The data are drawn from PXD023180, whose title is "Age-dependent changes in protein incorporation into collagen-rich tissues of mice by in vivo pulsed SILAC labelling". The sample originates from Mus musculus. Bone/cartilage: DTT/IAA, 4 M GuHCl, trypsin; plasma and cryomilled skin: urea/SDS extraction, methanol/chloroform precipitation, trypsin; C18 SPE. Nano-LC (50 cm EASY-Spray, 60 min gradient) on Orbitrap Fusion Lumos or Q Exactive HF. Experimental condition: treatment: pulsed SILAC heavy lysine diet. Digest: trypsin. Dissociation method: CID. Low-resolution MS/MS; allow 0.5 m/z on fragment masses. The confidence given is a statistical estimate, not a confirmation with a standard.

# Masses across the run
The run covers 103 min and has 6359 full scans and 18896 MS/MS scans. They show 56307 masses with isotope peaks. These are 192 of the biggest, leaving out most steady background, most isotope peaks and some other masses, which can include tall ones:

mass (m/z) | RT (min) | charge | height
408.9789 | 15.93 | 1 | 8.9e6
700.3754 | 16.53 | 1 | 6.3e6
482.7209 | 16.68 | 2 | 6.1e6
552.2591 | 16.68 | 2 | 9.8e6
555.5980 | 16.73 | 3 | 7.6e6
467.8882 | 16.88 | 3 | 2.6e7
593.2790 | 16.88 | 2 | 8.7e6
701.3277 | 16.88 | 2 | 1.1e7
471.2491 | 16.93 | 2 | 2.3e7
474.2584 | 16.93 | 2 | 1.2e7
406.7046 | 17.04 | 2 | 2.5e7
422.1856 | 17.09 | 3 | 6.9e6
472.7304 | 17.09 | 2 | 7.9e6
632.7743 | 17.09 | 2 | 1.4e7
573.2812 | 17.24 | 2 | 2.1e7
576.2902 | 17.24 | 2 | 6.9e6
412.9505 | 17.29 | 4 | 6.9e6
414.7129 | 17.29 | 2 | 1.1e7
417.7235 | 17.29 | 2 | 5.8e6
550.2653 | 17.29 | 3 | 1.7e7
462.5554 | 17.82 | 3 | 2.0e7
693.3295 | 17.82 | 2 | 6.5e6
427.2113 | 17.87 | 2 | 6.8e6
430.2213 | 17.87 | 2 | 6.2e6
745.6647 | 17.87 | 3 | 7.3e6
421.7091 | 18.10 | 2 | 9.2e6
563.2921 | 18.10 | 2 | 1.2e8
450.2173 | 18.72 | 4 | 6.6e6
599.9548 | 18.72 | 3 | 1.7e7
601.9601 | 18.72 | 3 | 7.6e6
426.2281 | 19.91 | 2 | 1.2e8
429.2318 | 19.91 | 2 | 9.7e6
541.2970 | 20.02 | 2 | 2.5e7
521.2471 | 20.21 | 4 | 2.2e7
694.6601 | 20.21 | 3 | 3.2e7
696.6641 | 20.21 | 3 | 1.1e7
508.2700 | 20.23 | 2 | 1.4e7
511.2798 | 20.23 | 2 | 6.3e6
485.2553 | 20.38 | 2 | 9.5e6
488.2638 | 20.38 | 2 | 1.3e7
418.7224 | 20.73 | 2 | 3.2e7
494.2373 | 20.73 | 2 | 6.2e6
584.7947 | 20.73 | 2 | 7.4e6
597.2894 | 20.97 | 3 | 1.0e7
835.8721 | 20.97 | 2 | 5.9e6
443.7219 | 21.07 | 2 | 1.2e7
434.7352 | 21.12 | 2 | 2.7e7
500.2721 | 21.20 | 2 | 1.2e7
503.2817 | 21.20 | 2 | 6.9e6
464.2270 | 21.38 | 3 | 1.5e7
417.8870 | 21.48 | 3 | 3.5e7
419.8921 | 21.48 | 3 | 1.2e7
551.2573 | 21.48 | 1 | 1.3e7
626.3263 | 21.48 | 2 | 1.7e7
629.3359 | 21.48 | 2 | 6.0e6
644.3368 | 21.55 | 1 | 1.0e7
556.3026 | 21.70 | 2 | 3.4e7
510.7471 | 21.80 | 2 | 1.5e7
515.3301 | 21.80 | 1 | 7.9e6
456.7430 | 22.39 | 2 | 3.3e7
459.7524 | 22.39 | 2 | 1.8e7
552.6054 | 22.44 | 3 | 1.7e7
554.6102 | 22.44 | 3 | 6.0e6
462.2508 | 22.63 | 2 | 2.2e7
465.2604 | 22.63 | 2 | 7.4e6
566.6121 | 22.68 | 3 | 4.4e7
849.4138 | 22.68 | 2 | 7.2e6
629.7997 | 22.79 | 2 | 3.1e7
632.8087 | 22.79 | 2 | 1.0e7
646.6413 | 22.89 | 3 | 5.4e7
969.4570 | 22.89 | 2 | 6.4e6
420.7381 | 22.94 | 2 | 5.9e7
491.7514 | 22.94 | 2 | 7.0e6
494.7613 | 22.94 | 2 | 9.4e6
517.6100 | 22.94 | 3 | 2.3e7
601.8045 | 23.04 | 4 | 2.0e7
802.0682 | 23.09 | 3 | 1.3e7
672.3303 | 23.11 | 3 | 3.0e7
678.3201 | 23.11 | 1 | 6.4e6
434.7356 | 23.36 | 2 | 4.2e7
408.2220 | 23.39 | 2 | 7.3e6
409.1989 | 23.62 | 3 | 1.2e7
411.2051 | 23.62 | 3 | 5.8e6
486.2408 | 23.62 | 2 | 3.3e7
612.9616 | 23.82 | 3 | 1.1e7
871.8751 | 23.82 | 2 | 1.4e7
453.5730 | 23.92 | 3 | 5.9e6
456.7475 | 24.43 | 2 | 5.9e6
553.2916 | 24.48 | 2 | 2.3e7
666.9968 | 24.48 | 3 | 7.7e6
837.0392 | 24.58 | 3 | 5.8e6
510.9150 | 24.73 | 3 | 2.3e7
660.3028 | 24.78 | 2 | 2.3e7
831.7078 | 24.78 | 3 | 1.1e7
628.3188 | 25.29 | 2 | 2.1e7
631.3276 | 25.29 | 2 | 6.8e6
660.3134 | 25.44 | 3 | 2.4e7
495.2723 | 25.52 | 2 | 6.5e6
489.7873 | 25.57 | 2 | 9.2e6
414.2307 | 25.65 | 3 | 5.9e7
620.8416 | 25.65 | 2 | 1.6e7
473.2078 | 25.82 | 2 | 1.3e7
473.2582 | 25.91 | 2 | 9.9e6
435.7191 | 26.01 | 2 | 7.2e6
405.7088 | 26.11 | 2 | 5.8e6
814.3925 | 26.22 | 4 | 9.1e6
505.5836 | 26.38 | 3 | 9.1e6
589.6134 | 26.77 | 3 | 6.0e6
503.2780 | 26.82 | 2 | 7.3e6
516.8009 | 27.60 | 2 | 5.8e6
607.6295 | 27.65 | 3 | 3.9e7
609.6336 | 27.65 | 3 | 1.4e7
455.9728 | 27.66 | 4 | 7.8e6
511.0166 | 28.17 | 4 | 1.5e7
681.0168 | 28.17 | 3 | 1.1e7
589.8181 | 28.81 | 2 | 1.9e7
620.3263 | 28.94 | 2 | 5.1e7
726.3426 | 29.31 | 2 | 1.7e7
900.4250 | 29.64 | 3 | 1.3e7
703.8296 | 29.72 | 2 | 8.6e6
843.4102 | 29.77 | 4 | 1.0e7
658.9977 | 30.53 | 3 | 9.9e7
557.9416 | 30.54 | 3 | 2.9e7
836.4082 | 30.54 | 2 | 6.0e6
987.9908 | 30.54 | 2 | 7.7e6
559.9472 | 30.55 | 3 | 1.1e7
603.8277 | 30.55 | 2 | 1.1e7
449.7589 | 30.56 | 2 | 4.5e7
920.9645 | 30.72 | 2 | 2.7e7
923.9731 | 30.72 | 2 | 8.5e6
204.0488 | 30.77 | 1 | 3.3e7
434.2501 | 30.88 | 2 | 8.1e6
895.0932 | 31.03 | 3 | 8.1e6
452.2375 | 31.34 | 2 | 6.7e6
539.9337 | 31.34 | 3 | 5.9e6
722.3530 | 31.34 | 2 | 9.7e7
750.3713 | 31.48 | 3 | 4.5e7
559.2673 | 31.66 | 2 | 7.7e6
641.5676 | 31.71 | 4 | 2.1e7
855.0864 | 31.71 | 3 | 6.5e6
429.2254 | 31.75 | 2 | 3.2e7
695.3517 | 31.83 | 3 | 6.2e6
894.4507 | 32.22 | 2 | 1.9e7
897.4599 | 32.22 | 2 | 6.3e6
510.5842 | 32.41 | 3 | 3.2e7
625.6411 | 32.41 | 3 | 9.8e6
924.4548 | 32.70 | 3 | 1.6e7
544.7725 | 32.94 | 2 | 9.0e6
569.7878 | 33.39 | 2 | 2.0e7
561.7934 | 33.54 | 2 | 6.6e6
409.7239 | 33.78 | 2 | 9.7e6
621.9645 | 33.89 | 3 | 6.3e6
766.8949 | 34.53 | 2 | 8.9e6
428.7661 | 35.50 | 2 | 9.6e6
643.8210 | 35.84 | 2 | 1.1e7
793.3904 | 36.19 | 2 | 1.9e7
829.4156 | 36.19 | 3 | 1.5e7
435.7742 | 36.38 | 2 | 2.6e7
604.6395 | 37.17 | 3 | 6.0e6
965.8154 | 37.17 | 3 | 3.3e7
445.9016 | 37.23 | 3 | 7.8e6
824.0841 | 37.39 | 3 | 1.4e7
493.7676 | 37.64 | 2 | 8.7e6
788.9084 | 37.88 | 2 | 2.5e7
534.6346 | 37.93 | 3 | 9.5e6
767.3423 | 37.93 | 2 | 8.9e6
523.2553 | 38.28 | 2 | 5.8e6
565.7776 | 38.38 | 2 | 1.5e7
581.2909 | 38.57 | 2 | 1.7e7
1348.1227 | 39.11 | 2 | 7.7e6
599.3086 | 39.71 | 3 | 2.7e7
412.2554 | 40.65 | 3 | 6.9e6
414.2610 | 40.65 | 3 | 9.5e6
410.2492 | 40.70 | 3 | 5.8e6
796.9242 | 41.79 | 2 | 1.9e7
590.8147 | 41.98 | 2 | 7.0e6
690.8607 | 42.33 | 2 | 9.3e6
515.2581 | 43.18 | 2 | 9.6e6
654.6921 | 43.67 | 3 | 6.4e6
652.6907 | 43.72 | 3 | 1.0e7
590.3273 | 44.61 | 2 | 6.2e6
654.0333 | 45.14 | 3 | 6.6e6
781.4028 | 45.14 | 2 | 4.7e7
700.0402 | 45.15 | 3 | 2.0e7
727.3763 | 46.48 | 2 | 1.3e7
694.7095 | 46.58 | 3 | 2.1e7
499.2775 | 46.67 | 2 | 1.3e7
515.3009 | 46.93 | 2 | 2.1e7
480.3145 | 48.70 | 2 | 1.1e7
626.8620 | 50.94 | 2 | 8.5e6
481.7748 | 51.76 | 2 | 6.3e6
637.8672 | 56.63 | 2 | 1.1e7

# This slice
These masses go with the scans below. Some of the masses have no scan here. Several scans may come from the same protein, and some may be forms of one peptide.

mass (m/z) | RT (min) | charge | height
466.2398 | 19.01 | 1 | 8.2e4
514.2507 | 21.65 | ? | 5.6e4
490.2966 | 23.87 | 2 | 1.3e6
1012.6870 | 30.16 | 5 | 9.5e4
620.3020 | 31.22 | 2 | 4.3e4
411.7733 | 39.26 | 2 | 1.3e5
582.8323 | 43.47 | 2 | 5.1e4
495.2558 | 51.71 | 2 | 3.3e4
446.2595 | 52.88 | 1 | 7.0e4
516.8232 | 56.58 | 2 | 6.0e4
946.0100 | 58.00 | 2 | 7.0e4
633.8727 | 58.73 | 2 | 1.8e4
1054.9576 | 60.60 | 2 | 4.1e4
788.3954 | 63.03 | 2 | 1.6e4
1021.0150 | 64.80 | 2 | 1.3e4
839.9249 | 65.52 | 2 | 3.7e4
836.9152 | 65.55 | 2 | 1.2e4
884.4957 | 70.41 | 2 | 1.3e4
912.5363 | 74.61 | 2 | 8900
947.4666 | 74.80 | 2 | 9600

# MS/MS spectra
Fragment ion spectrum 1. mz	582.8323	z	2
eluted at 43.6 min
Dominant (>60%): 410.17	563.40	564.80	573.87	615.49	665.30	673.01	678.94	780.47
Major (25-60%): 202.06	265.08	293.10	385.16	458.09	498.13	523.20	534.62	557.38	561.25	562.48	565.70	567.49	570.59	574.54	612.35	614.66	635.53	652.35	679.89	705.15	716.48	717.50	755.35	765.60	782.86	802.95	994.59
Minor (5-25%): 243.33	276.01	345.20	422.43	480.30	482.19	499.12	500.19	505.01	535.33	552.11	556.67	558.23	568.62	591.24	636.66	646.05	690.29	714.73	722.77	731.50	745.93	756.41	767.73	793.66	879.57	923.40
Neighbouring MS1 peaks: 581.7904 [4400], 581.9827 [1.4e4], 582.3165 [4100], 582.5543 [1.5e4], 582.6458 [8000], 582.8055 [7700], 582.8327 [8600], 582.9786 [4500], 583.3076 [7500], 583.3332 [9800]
Labelled peaks: 410.17 (y4), 523.20 (y5 +I), 652.35 (y6 +E), 780.47 (y7 +Q), 879.57 (y8 +V), 994.59 (y9 +D), 498.13 (y9++), 385.16 (b4), 755.35 (b7 +QEI), 923.40 (b9-H2O), 573.87 (precursor-H2O++), 756.41 (b7 iso1)
Putative IDs:
  GLDVQEISVAK[Label:13C(6)]: almost certain
From: Plasminogen (Plg, P20918)

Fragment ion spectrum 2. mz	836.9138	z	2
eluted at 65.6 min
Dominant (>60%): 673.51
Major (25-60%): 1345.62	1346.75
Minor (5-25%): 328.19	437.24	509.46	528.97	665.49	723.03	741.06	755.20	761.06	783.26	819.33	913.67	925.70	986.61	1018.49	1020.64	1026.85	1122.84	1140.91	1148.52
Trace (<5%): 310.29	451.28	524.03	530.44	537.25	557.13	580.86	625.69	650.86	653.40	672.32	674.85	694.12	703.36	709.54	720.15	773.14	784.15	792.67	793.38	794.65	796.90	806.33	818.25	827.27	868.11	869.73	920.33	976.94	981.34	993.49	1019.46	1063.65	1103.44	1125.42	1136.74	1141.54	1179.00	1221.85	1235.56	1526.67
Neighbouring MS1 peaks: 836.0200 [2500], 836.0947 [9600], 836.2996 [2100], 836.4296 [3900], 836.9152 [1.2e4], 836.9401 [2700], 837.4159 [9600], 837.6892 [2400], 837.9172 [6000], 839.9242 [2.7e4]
Labelled peaks: 509.46 (y4), 672.32 (y5 +Y), 819.33 (y6 +F), 1020.64 (y8 +SN), 1345.62 (y11 +PDL), 673.51 (y11++), 723.03 (y12++ +V), 328.19 (b3 +DLV), 653.40 (b6 +PDL), 1235.56 (b11), 1526.67 (b13 +QY), 1346.75 (y11 iso1)
Putative IDs:
  DLVPDLSNFYAQYK: almost certain
From: Succinate dehydrogenase [ubiquinone] iron-sulfur subunit, mitochondrial (Sdhb, Q9CQA3)

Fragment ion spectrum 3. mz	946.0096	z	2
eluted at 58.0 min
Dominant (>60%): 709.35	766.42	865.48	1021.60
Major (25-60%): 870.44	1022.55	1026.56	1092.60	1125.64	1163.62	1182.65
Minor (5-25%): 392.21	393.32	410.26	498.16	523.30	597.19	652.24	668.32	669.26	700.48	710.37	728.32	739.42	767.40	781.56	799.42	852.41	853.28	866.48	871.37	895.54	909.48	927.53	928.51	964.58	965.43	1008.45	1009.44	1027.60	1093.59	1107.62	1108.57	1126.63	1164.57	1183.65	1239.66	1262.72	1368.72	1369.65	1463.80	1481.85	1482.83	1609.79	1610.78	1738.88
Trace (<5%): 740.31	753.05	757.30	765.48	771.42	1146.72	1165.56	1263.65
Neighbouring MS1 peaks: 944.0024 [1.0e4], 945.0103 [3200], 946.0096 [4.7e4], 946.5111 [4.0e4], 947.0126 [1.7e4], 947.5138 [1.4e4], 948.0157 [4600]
Labelled peaks: 410.26 (y3 +QEK[Label:13C(6)]), 523.30 (y4 +I), 652.24 (y5 +E), 709.35 (y6 +G), 766.42 (y7 +G), 865.48 (y8 +V), 964.58 (y9 +V), 1021.60 (y10 +G), 1092.60 (y11 +A), 1163.62 (y12 +A), 1262.72 (y13 +V), 728.32 (b7), 799.42 (b8 +A), 870.44 (b9 +A), 927.53 (b10 +G), 1026.56 (b11 +V), 1125.64 (b12 +V), 1182.65 (b13 +G), 1239.66 (b14 +G), 1368.72 (b15 +E), 1481.85 (b16 +I), 1609.79 (b17 +Q), 1738.88 (b18 +E), 392.21 (y3-H2O), 1146.72 (y12-NH3), 781.56 (b8-H2O), 852.41 (b9-H2O), 909.48 (b10-H2O), 1008.45 (b11-H2O), 1107.62 (b12-H2O), 1463.80 (b16-H2O), 700.48 (a7), 771.42 (a8), 767.40 (y7 iso1), 853.28 (b9-H2O iso1), 866.48 (y8 iso1), 871.37 (b9 iso1), 928.51 (b10 iso1), 965.43 (y9 iso1), 1022.55 (y10 iso1), 1027.60 (b11 iso1), 1093.59 (y11 iso1), 1108.57 (b12-H2O iso1), 1126.63 (b12 iso1), 1164.57 (y12 iso1), 1183.65 (b13 iso1), 1263.65 (y13 iso1), 1369.65 (b15 iso1), 1482.83 (b16 iso1), 1610.78 (b17 iso1)
Putative IDs:
  LSVEEAVAAGVVGGEIQEK[Label:13C(6)]: almost certain
From: Epiplakin (Eppk1, Q8R0W0)

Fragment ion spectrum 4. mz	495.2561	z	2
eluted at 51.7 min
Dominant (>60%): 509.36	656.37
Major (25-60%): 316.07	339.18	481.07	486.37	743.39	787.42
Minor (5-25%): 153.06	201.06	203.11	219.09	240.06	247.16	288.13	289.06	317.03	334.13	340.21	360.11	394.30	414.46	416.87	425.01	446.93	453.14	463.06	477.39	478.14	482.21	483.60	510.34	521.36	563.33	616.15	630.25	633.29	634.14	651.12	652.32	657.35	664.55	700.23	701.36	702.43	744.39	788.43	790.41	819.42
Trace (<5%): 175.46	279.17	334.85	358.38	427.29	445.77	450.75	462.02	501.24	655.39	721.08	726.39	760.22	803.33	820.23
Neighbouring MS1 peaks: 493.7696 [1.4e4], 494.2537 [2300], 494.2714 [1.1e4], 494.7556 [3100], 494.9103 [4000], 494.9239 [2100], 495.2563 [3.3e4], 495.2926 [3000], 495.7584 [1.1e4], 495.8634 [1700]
Labelled peaks: 153.06 (y1 +K[Label:13C(6)]), 339.18 (y3 +SV), 509.36 (y5 +GI), 656.37 (y6 +F), 787.42 (y7 +M), 394.30 (y7++), 203.11 (b2 +DS), 334.13 (b3 +M), 481.07 (b4 +F), 651.12 (b6 +GI), 316.07 (b3-H2O), 463.06 (b4-H2O), 633.29 (b6-H2O), 819.42 (b8-H2O), 453.14 (a4), 486.37 (precursor-H2O++), 482.21 (b4 iso1), 510.34 (y5 iso1), 634.14 (b6-H2O iso1), 652.32 (b6 iso1), 657.35 (y6 iso1), 788.43 (y7 iso1)
Putative IDs:
  DSMFGISVK[Label:13C(6)]: almost certain
From: Integrin alpha-6 (Itga6, Q61739)

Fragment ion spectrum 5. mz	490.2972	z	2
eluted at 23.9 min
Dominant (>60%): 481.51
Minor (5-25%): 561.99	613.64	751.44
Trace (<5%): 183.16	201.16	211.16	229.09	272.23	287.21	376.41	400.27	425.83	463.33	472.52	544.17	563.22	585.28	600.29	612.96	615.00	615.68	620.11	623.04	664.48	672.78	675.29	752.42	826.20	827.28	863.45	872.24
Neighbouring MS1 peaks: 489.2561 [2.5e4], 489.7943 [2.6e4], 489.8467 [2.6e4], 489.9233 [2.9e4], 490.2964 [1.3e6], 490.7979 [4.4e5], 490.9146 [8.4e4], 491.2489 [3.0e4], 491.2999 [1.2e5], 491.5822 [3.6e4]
Labelled peaks: 287.21 (y2 +K[Label:13C(6)]K[Label:13C(6)]), 400.27 (y3 +I), 751.44 (y6 +STY), 376.41 (y6++), 425.83 (y7++ +V), 201.16 (a2), 481.51 (precursor-H2O++), 752.42 (y6 iso1)
Putative IDs:
  EVSTYIK[Label:13C(6)]K[Label:13C(6)]: almost certain
From: Elongation factor 1-alpha 1 (Eef1a1, P10126)

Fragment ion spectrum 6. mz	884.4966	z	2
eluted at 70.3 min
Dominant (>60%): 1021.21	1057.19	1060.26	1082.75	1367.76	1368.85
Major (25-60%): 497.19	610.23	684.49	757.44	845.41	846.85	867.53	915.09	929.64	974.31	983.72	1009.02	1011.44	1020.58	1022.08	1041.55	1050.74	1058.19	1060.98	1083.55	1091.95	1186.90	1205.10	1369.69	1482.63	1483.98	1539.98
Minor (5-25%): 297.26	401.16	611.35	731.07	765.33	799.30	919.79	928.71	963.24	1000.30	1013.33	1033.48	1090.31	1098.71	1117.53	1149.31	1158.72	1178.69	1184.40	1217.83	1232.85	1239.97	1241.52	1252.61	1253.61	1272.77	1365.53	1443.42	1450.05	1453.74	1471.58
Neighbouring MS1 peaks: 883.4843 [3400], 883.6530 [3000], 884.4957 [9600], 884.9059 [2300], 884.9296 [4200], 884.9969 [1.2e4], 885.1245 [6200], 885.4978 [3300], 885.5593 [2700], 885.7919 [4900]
Labelled peaks: 297.26 (y3 +SK[Label:13C(6)]G), 497.19 (y5 +SL), 610.23 (y6 +L), 757.44 (y7 +F), 983.72 (y9 +LL), 1367.76 (y13), 684.49 (y13++), 1482.63 (y14 +D), 401.16 (b4), 1011.44 (b10), 1158.72 (b11 +F), 1471.58 (b14 +LSL), 1252.61 (y12-H2O), 1453.74 (b14-H2O), 1368.85 (y13 iso1)
Putative IDs:
  ATIDPETGLLFLSLSK[Label:13C(6)]G: almost certain
From: Epiplakin (Eppk1, Q8R0W0)

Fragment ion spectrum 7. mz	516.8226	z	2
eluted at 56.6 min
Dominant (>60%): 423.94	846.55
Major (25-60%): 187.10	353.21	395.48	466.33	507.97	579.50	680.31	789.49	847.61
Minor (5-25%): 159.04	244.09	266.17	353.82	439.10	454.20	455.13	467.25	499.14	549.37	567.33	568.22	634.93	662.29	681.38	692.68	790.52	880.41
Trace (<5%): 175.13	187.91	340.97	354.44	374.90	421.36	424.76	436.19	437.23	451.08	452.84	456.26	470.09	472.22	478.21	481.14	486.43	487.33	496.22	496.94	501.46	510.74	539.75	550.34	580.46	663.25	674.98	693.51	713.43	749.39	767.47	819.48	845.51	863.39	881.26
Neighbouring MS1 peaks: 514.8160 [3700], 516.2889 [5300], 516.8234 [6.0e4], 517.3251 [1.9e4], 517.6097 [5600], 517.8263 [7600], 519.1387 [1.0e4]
Labelled peaks: 266.17 (y2 +LK[Label:13C(6)]), 353.21 (y3 +S), 466.33 (y4 +I), 579.50 (y5 +L), 789.49 (y7 +PL), 395.48 (y7++), 846.55 (y8 +G), 423.94 (y8++), 187.10 (b2 +DA), 244.09 (b3 +G), 454.20 (b5 +PL), 567.33 (b6 +L), 680.31 (b7 +I), 767.47 (b8 +S), 880.41 (b9 +L), 436.19 (b5-H2O), 549.37 (b6-H2O), 662.29 (b7-H2O), 749.39 (b8-H2O), 159.04 (a2), 507.97 (precursor-H2O++), 467.25 (y4 iso1), 550.34 (b6-H2O iso1), 568.22 (b6 iso1), 580.46 (y5 iso1), 663.25 (b7-H2O iso1), 681.38 (b7 iso1), 790.52 (y7 iso1), 847.61 (y8 iso1), 881.26 (b9 iso1)
Putative IDs:
  DAGPLLISLK[Label:13C(6)]: almost certain
From: Coronin-1A (Coro1a, O89053)

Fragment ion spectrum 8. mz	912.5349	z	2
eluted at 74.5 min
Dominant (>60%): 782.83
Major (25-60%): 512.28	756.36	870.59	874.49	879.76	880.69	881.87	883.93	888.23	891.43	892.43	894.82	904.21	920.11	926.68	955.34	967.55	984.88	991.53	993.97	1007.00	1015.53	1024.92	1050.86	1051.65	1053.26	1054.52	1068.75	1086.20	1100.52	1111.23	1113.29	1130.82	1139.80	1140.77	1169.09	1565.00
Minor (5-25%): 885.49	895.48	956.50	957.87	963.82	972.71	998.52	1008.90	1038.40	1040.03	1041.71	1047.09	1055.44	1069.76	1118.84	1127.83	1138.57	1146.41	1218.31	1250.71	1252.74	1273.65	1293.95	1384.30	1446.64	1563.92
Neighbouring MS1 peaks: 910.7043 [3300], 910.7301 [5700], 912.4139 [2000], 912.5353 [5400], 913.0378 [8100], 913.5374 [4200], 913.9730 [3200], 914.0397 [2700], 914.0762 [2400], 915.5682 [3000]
Labelled peaks: 512.28 (y4), 955.34 (y8), 1068.75 (y9 +L), 1139.80 (y10 +A), 1252.74 (y11 +L), 1563.92 (y14 +PIT), 782.83 (y14++), 756.36 (b7), 956.50 (y8 iso1), 1069.76 (y9 iso1)
Putative IDs:
  M[Oxidation]IPITLALDNTLFLVK[Label:13C(6)]: more likely than not
From: Aminopeptidase N (Anpep, P97449), if the peptide is right

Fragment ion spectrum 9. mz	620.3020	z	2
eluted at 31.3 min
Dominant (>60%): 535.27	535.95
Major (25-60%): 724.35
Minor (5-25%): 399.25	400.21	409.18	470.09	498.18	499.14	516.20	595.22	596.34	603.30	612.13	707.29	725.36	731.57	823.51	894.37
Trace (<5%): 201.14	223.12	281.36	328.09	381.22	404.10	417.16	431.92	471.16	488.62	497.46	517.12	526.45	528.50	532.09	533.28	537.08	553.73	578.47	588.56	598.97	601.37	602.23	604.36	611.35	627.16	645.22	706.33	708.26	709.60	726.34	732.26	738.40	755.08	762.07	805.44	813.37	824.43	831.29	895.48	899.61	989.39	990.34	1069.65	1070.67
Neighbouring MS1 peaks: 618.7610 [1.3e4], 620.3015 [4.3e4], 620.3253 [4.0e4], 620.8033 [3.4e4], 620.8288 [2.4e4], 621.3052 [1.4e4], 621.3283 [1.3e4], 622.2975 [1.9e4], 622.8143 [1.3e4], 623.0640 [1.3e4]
Labelled peaks: 409.18 (y3 +QQK[Label:13C(6)]), 595.22 (y4 +W), 724.35 (y5 +E), 823.51 (y6 +V), 894.37 (y7 +A), 417.16 (b4), 516.20 (b5 +V), 645.22 (b6 +E), 831.29 (b7 +W), 706.33 (y5-H2O), 707.29 (y5-NH3), 805.44 (y6-H2O), 328.09 (b3-H2O), 399.25 (b4-H2O), 498.18 (b5-H2O), 627.16 (b6-H2O), 813.37 (b7-H2O), 400.21 (b4-H2O iso1), 517.12 (b5 iso1), 596.34 (y4 iso1), 725.36 (y5 iso1), 824.43 (y6 iso1), 895.48 (y7 iso1)
Putative IDs:
  ESEAVEWQQK[Label:13C(6)]: almost certain
From: Moesin (Msn, P26041)

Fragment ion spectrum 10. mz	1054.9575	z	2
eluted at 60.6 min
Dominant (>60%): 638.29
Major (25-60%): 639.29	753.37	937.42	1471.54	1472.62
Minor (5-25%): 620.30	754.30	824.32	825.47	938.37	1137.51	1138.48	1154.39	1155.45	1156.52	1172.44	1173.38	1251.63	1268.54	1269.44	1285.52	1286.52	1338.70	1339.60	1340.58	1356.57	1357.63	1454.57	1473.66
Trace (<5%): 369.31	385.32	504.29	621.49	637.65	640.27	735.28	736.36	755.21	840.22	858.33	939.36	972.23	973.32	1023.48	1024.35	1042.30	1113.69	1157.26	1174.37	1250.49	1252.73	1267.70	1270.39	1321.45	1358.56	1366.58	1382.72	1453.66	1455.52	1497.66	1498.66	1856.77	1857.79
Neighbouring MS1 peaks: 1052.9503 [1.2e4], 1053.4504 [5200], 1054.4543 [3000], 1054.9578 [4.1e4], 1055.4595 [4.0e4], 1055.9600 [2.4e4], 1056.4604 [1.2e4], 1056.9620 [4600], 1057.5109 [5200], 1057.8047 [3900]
Labelled peaks: 369.31 (y3 +DTK[Label:13C(6)]), 638.29 (y6 +PGD), 753.37 (y7 +D), 824.32 (y8 +A), 937.42 (y9 +L), 1137.51 (y11 +SI), 1251.63 (y12 +N), 1382.72 (y13 +M), 1497.66 (y14 +D), 858.33 (b7), 972.23 (b8 +N), 1172.44 (b10 +SI), 1285.52 (b11 +L), 1356.57 (b12 +A), 1471.54 (b13 +D), 620.30 (y6-H2O), 735.28 (y7-H2O), 736.36 (y7-NH3), 840.22 (b7-H2O), 1042.30 (b9-NH3), 1154.39 (b10-H2O), 1155.45 (b10-NH3), 1268.54 (b11-NH3), 1338.70 (b12-H2O), 1339.60 (b12-NH3), 1453.66 (b13-H2O), 1454.57 (b13-NH3), 621.49 (y6-H2O iso1), 639.29 (y6 iso1), 754.30 (y7 iso1), 825.47 (y8 iso1), 938.37 (y9 iso1), 1138.48 (y11 iso1), 1156.52 (b10-NH3 iso1), 1252.73 (y12 iso1), 1269.44 (b11-NH3 iso1), 1286.52 (b11 iso1), 1340.58 (b12-NH3 iso1), 1357.63 (b12 iso1), 1455.52 (b13-NH3 iso1), 1472.62 (b13 iso1)
Putative IDs:
  GYFDEDMNSILADPGDDTK[Label:13C(6)]: almost certain
From: Epiplakin (Eppk1, Q8R0W0)

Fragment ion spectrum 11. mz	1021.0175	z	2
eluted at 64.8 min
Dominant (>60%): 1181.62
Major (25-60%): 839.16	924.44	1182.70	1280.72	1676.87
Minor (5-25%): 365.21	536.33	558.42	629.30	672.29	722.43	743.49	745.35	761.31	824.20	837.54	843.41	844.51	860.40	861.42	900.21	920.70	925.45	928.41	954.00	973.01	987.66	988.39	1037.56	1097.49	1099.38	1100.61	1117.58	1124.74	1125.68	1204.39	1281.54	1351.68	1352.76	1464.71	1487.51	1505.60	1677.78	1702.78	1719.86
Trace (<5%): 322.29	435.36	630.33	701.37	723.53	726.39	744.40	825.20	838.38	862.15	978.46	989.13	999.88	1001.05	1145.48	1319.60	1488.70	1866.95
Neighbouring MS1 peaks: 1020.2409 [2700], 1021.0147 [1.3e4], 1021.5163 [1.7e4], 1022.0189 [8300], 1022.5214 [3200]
Labelled peaks: 322.29 (y2 +FR), 435.36 (y3 +I), 536.33 (y4 +T), 722.43 (y6 +SV), 837.54 (y7 +D), 924.44 (y8 +S), 1037.56 (y9 +L), 1124.74 (y10 +S), 1181.62 (y11 +G), 1280.72 (y12 +V), 1351.68 (y13 +A), 1464.71 (y14 +L), 1676.87 (y16 +PD), 839.16 (y16++), 920.70 (y17++ +Y), 365.21 (b3 +NSY), 761.31 (b7), 860.40 (b8 +V), 1117.58 (b11 +GSL), 1319.60 (b13 +SD), 1505.60 (b15 +SV), 1719.86 (b17 +TI), 1866.95 (b18 +F), 672.29 (b6-H2O), 843.41 (b8-NH3), 1100.61 (b11-NH3), 1702.78 (b17-NH3), 723.53 (y6 iso1), 838.38 (y7 iso1), 844.51 (b8-NH3 iso1), 861.42 (b8 iso1), 925.45 (y8 iso1), 1125.68 (y10 iso1), 1182.70 (y11 iso1), 1281.54 (y12 iso1), 1352.76 (y13 iso1), 1677.78 (y16 iso1)
Putative IDs:
  NSYPDLAVGSLSDSVTIFR: almost certain
From: Integrin alpha-6 (Itga6, Q61739)

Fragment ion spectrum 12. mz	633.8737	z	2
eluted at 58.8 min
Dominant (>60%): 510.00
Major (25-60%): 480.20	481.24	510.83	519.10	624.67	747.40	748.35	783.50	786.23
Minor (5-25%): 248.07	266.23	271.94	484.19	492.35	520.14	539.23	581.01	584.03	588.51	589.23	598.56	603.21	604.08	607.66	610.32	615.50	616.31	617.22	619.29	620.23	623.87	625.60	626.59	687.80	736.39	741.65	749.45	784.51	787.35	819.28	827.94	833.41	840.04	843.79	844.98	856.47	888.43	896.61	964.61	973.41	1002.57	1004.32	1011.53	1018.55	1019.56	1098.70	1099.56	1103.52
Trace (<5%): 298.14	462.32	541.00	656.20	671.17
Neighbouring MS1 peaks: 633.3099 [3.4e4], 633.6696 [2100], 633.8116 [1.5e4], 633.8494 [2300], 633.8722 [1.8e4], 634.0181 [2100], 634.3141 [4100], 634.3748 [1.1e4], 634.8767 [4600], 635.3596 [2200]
Labelled peaks: 266.23 (y2 +LK[Label:13C(6)]), 492.35 (y4 +II), 783.50 (y6 +YQ), 896.61 (y7 +L), 1011.53 (y8 +D), 1098.70 (y9 +S), 598.56 (y10++ +P), 484.19 (b5), 888.43 (b8 +YQI), 619.29 (a6), 747.40 (a7), 624.67 (precursor-H2O++), 784.51 (y6 iso1), 1099.56 (y9 iso1)
Putative IDs:
  APSDLYQIILK[Label:13C(6)]: almost certain
From: Calpain-1 catalytic subunit (Capn1, O35350)

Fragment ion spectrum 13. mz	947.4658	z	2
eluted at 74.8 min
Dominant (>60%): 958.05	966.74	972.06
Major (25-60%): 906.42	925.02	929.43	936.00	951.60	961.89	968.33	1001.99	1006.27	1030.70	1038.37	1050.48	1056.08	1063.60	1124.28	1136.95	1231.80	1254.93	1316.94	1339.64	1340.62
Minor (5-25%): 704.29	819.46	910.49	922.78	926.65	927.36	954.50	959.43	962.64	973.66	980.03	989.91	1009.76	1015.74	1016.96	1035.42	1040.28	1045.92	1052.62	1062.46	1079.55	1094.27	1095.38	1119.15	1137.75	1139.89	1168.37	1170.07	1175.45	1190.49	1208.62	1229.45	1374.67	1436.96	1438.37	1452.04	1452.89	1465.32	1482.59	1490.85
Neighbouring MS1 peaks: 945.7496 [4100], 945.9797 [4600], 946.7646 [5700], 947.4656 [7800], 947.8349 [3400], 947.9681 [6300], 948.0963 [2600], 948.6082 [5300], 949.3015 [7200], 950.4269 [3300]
Labelled peaks: 704.29 (y6), 819.46 (y7 +D), 966.74 (y8 +F), 1079.55 (y9 +L), 1208.62 (y10 +E), 1339.64 (y11 +M), 1190.49 (b10), 910.49 (b8-H2O), 1340.62 (y11 iso1)
Putative IDs:
  TPDQIMELFDSITYSK[Label:13C(6)]: more likely than not
From: Aminopeptidase N (Anpep, P97449), if the peptide is right

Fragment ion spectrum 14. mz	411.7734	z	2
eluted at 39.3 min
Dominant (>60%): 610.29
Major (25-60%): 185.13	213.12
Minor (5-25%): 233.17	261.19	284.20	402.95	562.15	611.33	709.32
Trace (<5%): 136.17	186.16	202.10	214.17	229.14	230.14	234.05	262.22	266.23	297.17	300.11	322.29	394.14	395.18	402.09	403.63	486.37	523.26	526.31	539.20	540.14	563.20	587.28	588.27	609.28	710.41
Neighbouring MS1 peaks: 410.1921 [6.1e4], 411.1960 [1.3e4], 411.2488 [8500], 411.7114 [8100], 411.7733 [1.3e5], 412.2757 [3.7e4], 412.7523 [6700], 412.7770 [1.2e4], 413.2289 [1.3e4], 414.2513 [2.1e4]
Labelled peaks: 297.17 (y3 +GSK[Label:13C(6)]), 523.26 (y5 +LI), 610.29 (y6 +S), 709.32 (y7 +V), 213.12 (b2 +LV), 526.31 (b5 +SLI), 185.13 (a2), 402.95 (precursor-H2O++), 611.33 (y6 iso1), 710.41 (y7 iso1)
Putative IDs:
  LVSLIGSK[Label:13C(6)]: almost certain
From: Proteasome subunit alpha type-1 (Psma1, Q9R1P4)

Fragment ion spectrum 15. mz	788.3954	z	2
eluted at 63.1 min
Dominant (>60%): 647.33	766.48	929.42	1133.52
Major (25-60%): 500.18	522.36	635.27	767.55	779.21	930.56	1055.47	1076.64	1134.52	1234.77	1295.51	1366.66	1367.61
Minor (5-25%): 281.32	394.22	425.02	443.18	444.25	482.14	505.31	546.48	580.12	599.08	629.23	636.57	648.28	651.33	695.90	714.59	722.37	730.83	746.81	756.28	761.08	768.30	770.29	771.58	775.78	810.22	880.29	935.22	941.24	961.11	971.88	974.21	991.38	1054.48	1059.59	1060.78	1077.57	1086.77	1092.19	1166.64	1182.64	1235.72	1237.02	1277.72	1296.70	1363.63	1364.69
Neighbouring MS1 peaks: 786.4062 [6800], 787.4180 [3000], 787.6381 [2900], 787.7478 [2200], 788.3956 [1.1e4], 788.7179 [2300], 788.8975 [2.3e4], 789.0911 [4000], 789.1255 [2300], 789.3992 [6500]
Labelled peaks: 281.32 (y3 +AGK[Label:13C(6)]), 394.22 (y4 +L), 522.36 (y5 +Q), 635.27 (y6 +L), 766.48 (y7 +M), 929.42 (y8 +Y), 1076.64 (y9 +F), 1133.52 (y10 +G), 1234.77 (y11 +T), 1363.63 (y12 +E), 730.83 (y13++ +P), 443.18 (b4), 500.18 (b5 +G), 647.33 (b6 +F), 810.22 (b7 +Y), 941.24 (b8 +M), 1054.48 (b9 +L), 1182.64 (b10 +Q), 1295.51 (b11 +L), 1366.66 (b12 +A), 505.31 (y5-NH3), 1059.59 (y9-NH3), 425.02 (b4-H2O), 482.14 (b5-H2O), 629.23 (b6-H2O), 1277.72 (b11-H2O), 779.21 (precursor-H2O++), 648.28 (b6 iso1), 767.55 (y7 iso1), 930.56 (y8 iso1), 1077.57 (y9 iso1), 1134.52 (y10 iso1), 1235.72 (y11 iso1), 1296.70 (b11 iso1), 1364.69 (y12 iso1), 1367.61 (b12 iso1)
Putative IDs:
  DPETGFYMLQLAGK[Label:13C(6)]: almost certain
From: Epiplakin (Eppk1, Q8R0W0)

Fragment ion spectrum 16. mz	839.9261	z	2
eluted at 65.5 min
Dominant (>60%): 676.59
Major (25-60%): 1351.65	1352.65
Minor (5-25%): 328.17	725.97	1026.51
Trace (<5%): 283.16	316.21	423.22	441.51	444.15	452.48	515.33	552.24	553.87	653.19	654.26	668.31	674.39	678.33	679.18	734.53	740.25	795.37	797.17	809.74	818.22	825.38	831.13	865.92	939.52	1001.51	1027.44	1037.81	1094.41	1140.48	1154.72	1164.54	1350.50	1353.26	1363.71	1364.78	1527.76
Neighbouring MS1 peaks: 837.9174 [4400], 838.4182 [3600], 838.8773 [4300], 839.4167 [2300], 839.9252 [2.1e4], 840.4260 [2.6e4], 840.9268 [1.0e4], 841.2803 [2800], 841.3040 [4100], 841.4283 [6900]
Compared with scan 2, this peptide measures about 6.02 Da heavier. The peaks in common include that scan's b3 and b6. Moved by the same mass: that scan's y4 to 515.33, y5 to 678.33, y6 to 825.38, y8 to 1026.51, y11 to 1351.65.
Labelled peaks: 316.21 (y2 +YK[Label:13C(6)]), 515.33 (y4 +AQ), 678.33 (y5 +Y), 825.38 (y6 +F), 939.52 (y7 +N), 1026.51 (y8 +S), 1351.65 (y11 +PDL), 676.59 (y11++), 725.97 (y12++ +V), 328.17 (b3 +DLV), 653.19 (b6 +PDL), 740.25 (b7 +S), 1001.51 (b9 +NF), 1164.54 (b10 +Y), 654.26 (b6 iso1), 679.18 (y5 iso1), 1027.44 (y8 iso1), 1352.65 (y11 iso1)
Putative IDs:
  DLVPDLSNFYAQYK[Label:13C(6)]: almost certain
From: Succinate dehydrogenase [ubiquinone] iron-sulfur subunit, mitochondrial (Sdhb, Q9CQA3)

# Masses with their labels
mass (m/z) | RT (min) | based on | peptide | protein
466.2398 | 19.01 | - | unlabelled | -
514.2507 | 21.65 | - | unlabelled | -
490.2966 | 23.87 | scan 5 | EVSTYIK[Label:13C(6)]K[Label:13C(6)] | Eef1a1
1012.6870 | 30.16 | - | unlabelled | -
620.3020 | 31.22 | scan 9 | ESEAVEWQQK[Label:13C(6)] | Msn
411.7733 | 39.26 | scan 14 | LVSLIGSK[Label:13C(6)] | Psma1
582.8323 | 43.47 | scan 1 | GLDVQEISVAK[Label:13C(6)] | Plg
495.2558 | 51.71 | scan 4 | DSMFGISVK[Label:13C(6)] | Itga6
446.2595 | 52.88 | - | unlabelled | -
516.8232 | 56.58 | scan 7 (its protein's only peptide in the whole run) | DAGPLLISLK[Label:13C(6)] | Coro1a (rests on one peptide)
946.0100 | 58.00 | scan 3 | LSVEEAVAAGVVGGEIQEK[Label:13C(6)] | Eppk1
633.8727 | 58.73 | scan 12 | APSDLYQIILK[Label:13C(6)] | Capn1
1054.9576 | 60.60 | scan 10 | GYFDEDMNSILADPGDDTK[Label:13C(6)] | Eppk1
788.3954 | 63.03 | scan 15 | DPETGFYMLQLAGK[Label:13C(6)] | Eppk1
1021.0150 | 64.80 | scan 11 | NSYPDLAVGSLSDSVTIFR | Itga6
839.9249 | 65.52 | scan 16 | DLVPDLSNFYAQYK[Label:13C(6)] | Sdhb
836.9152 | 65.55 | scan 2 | DLVPDLSNFYAQYK | Sdhb
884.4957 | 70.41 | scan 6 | ATIDPETGLLFLSLSK[Label:13C(6)]G | Eppk1
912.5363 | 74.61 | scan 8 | M[Oxidation]IPITLALDNTLFLVK[Label:13C(6)] (uncertain) | Anpep, if the peptide is right
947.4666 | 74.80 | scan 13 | TPDQIMELFDSITYSK[Label:13C(6)] (uncertain) | Anpep, if the peptide is right

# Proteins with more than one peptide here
- Scans 3, 6, 10 and 15: 4 peptides of Epiplakin (Eppk1, Q8R0W0). These scans cover residues 2289-2307, 2374-2392, 2415-2428 and 6532-6548 of its 6548 residues.
- Scans 4 and 11: 2 peptides of Integrin alpha-6 (Itga6, Q61739). These scans cover residues 374-382 and 445-463 of its 1091 residues.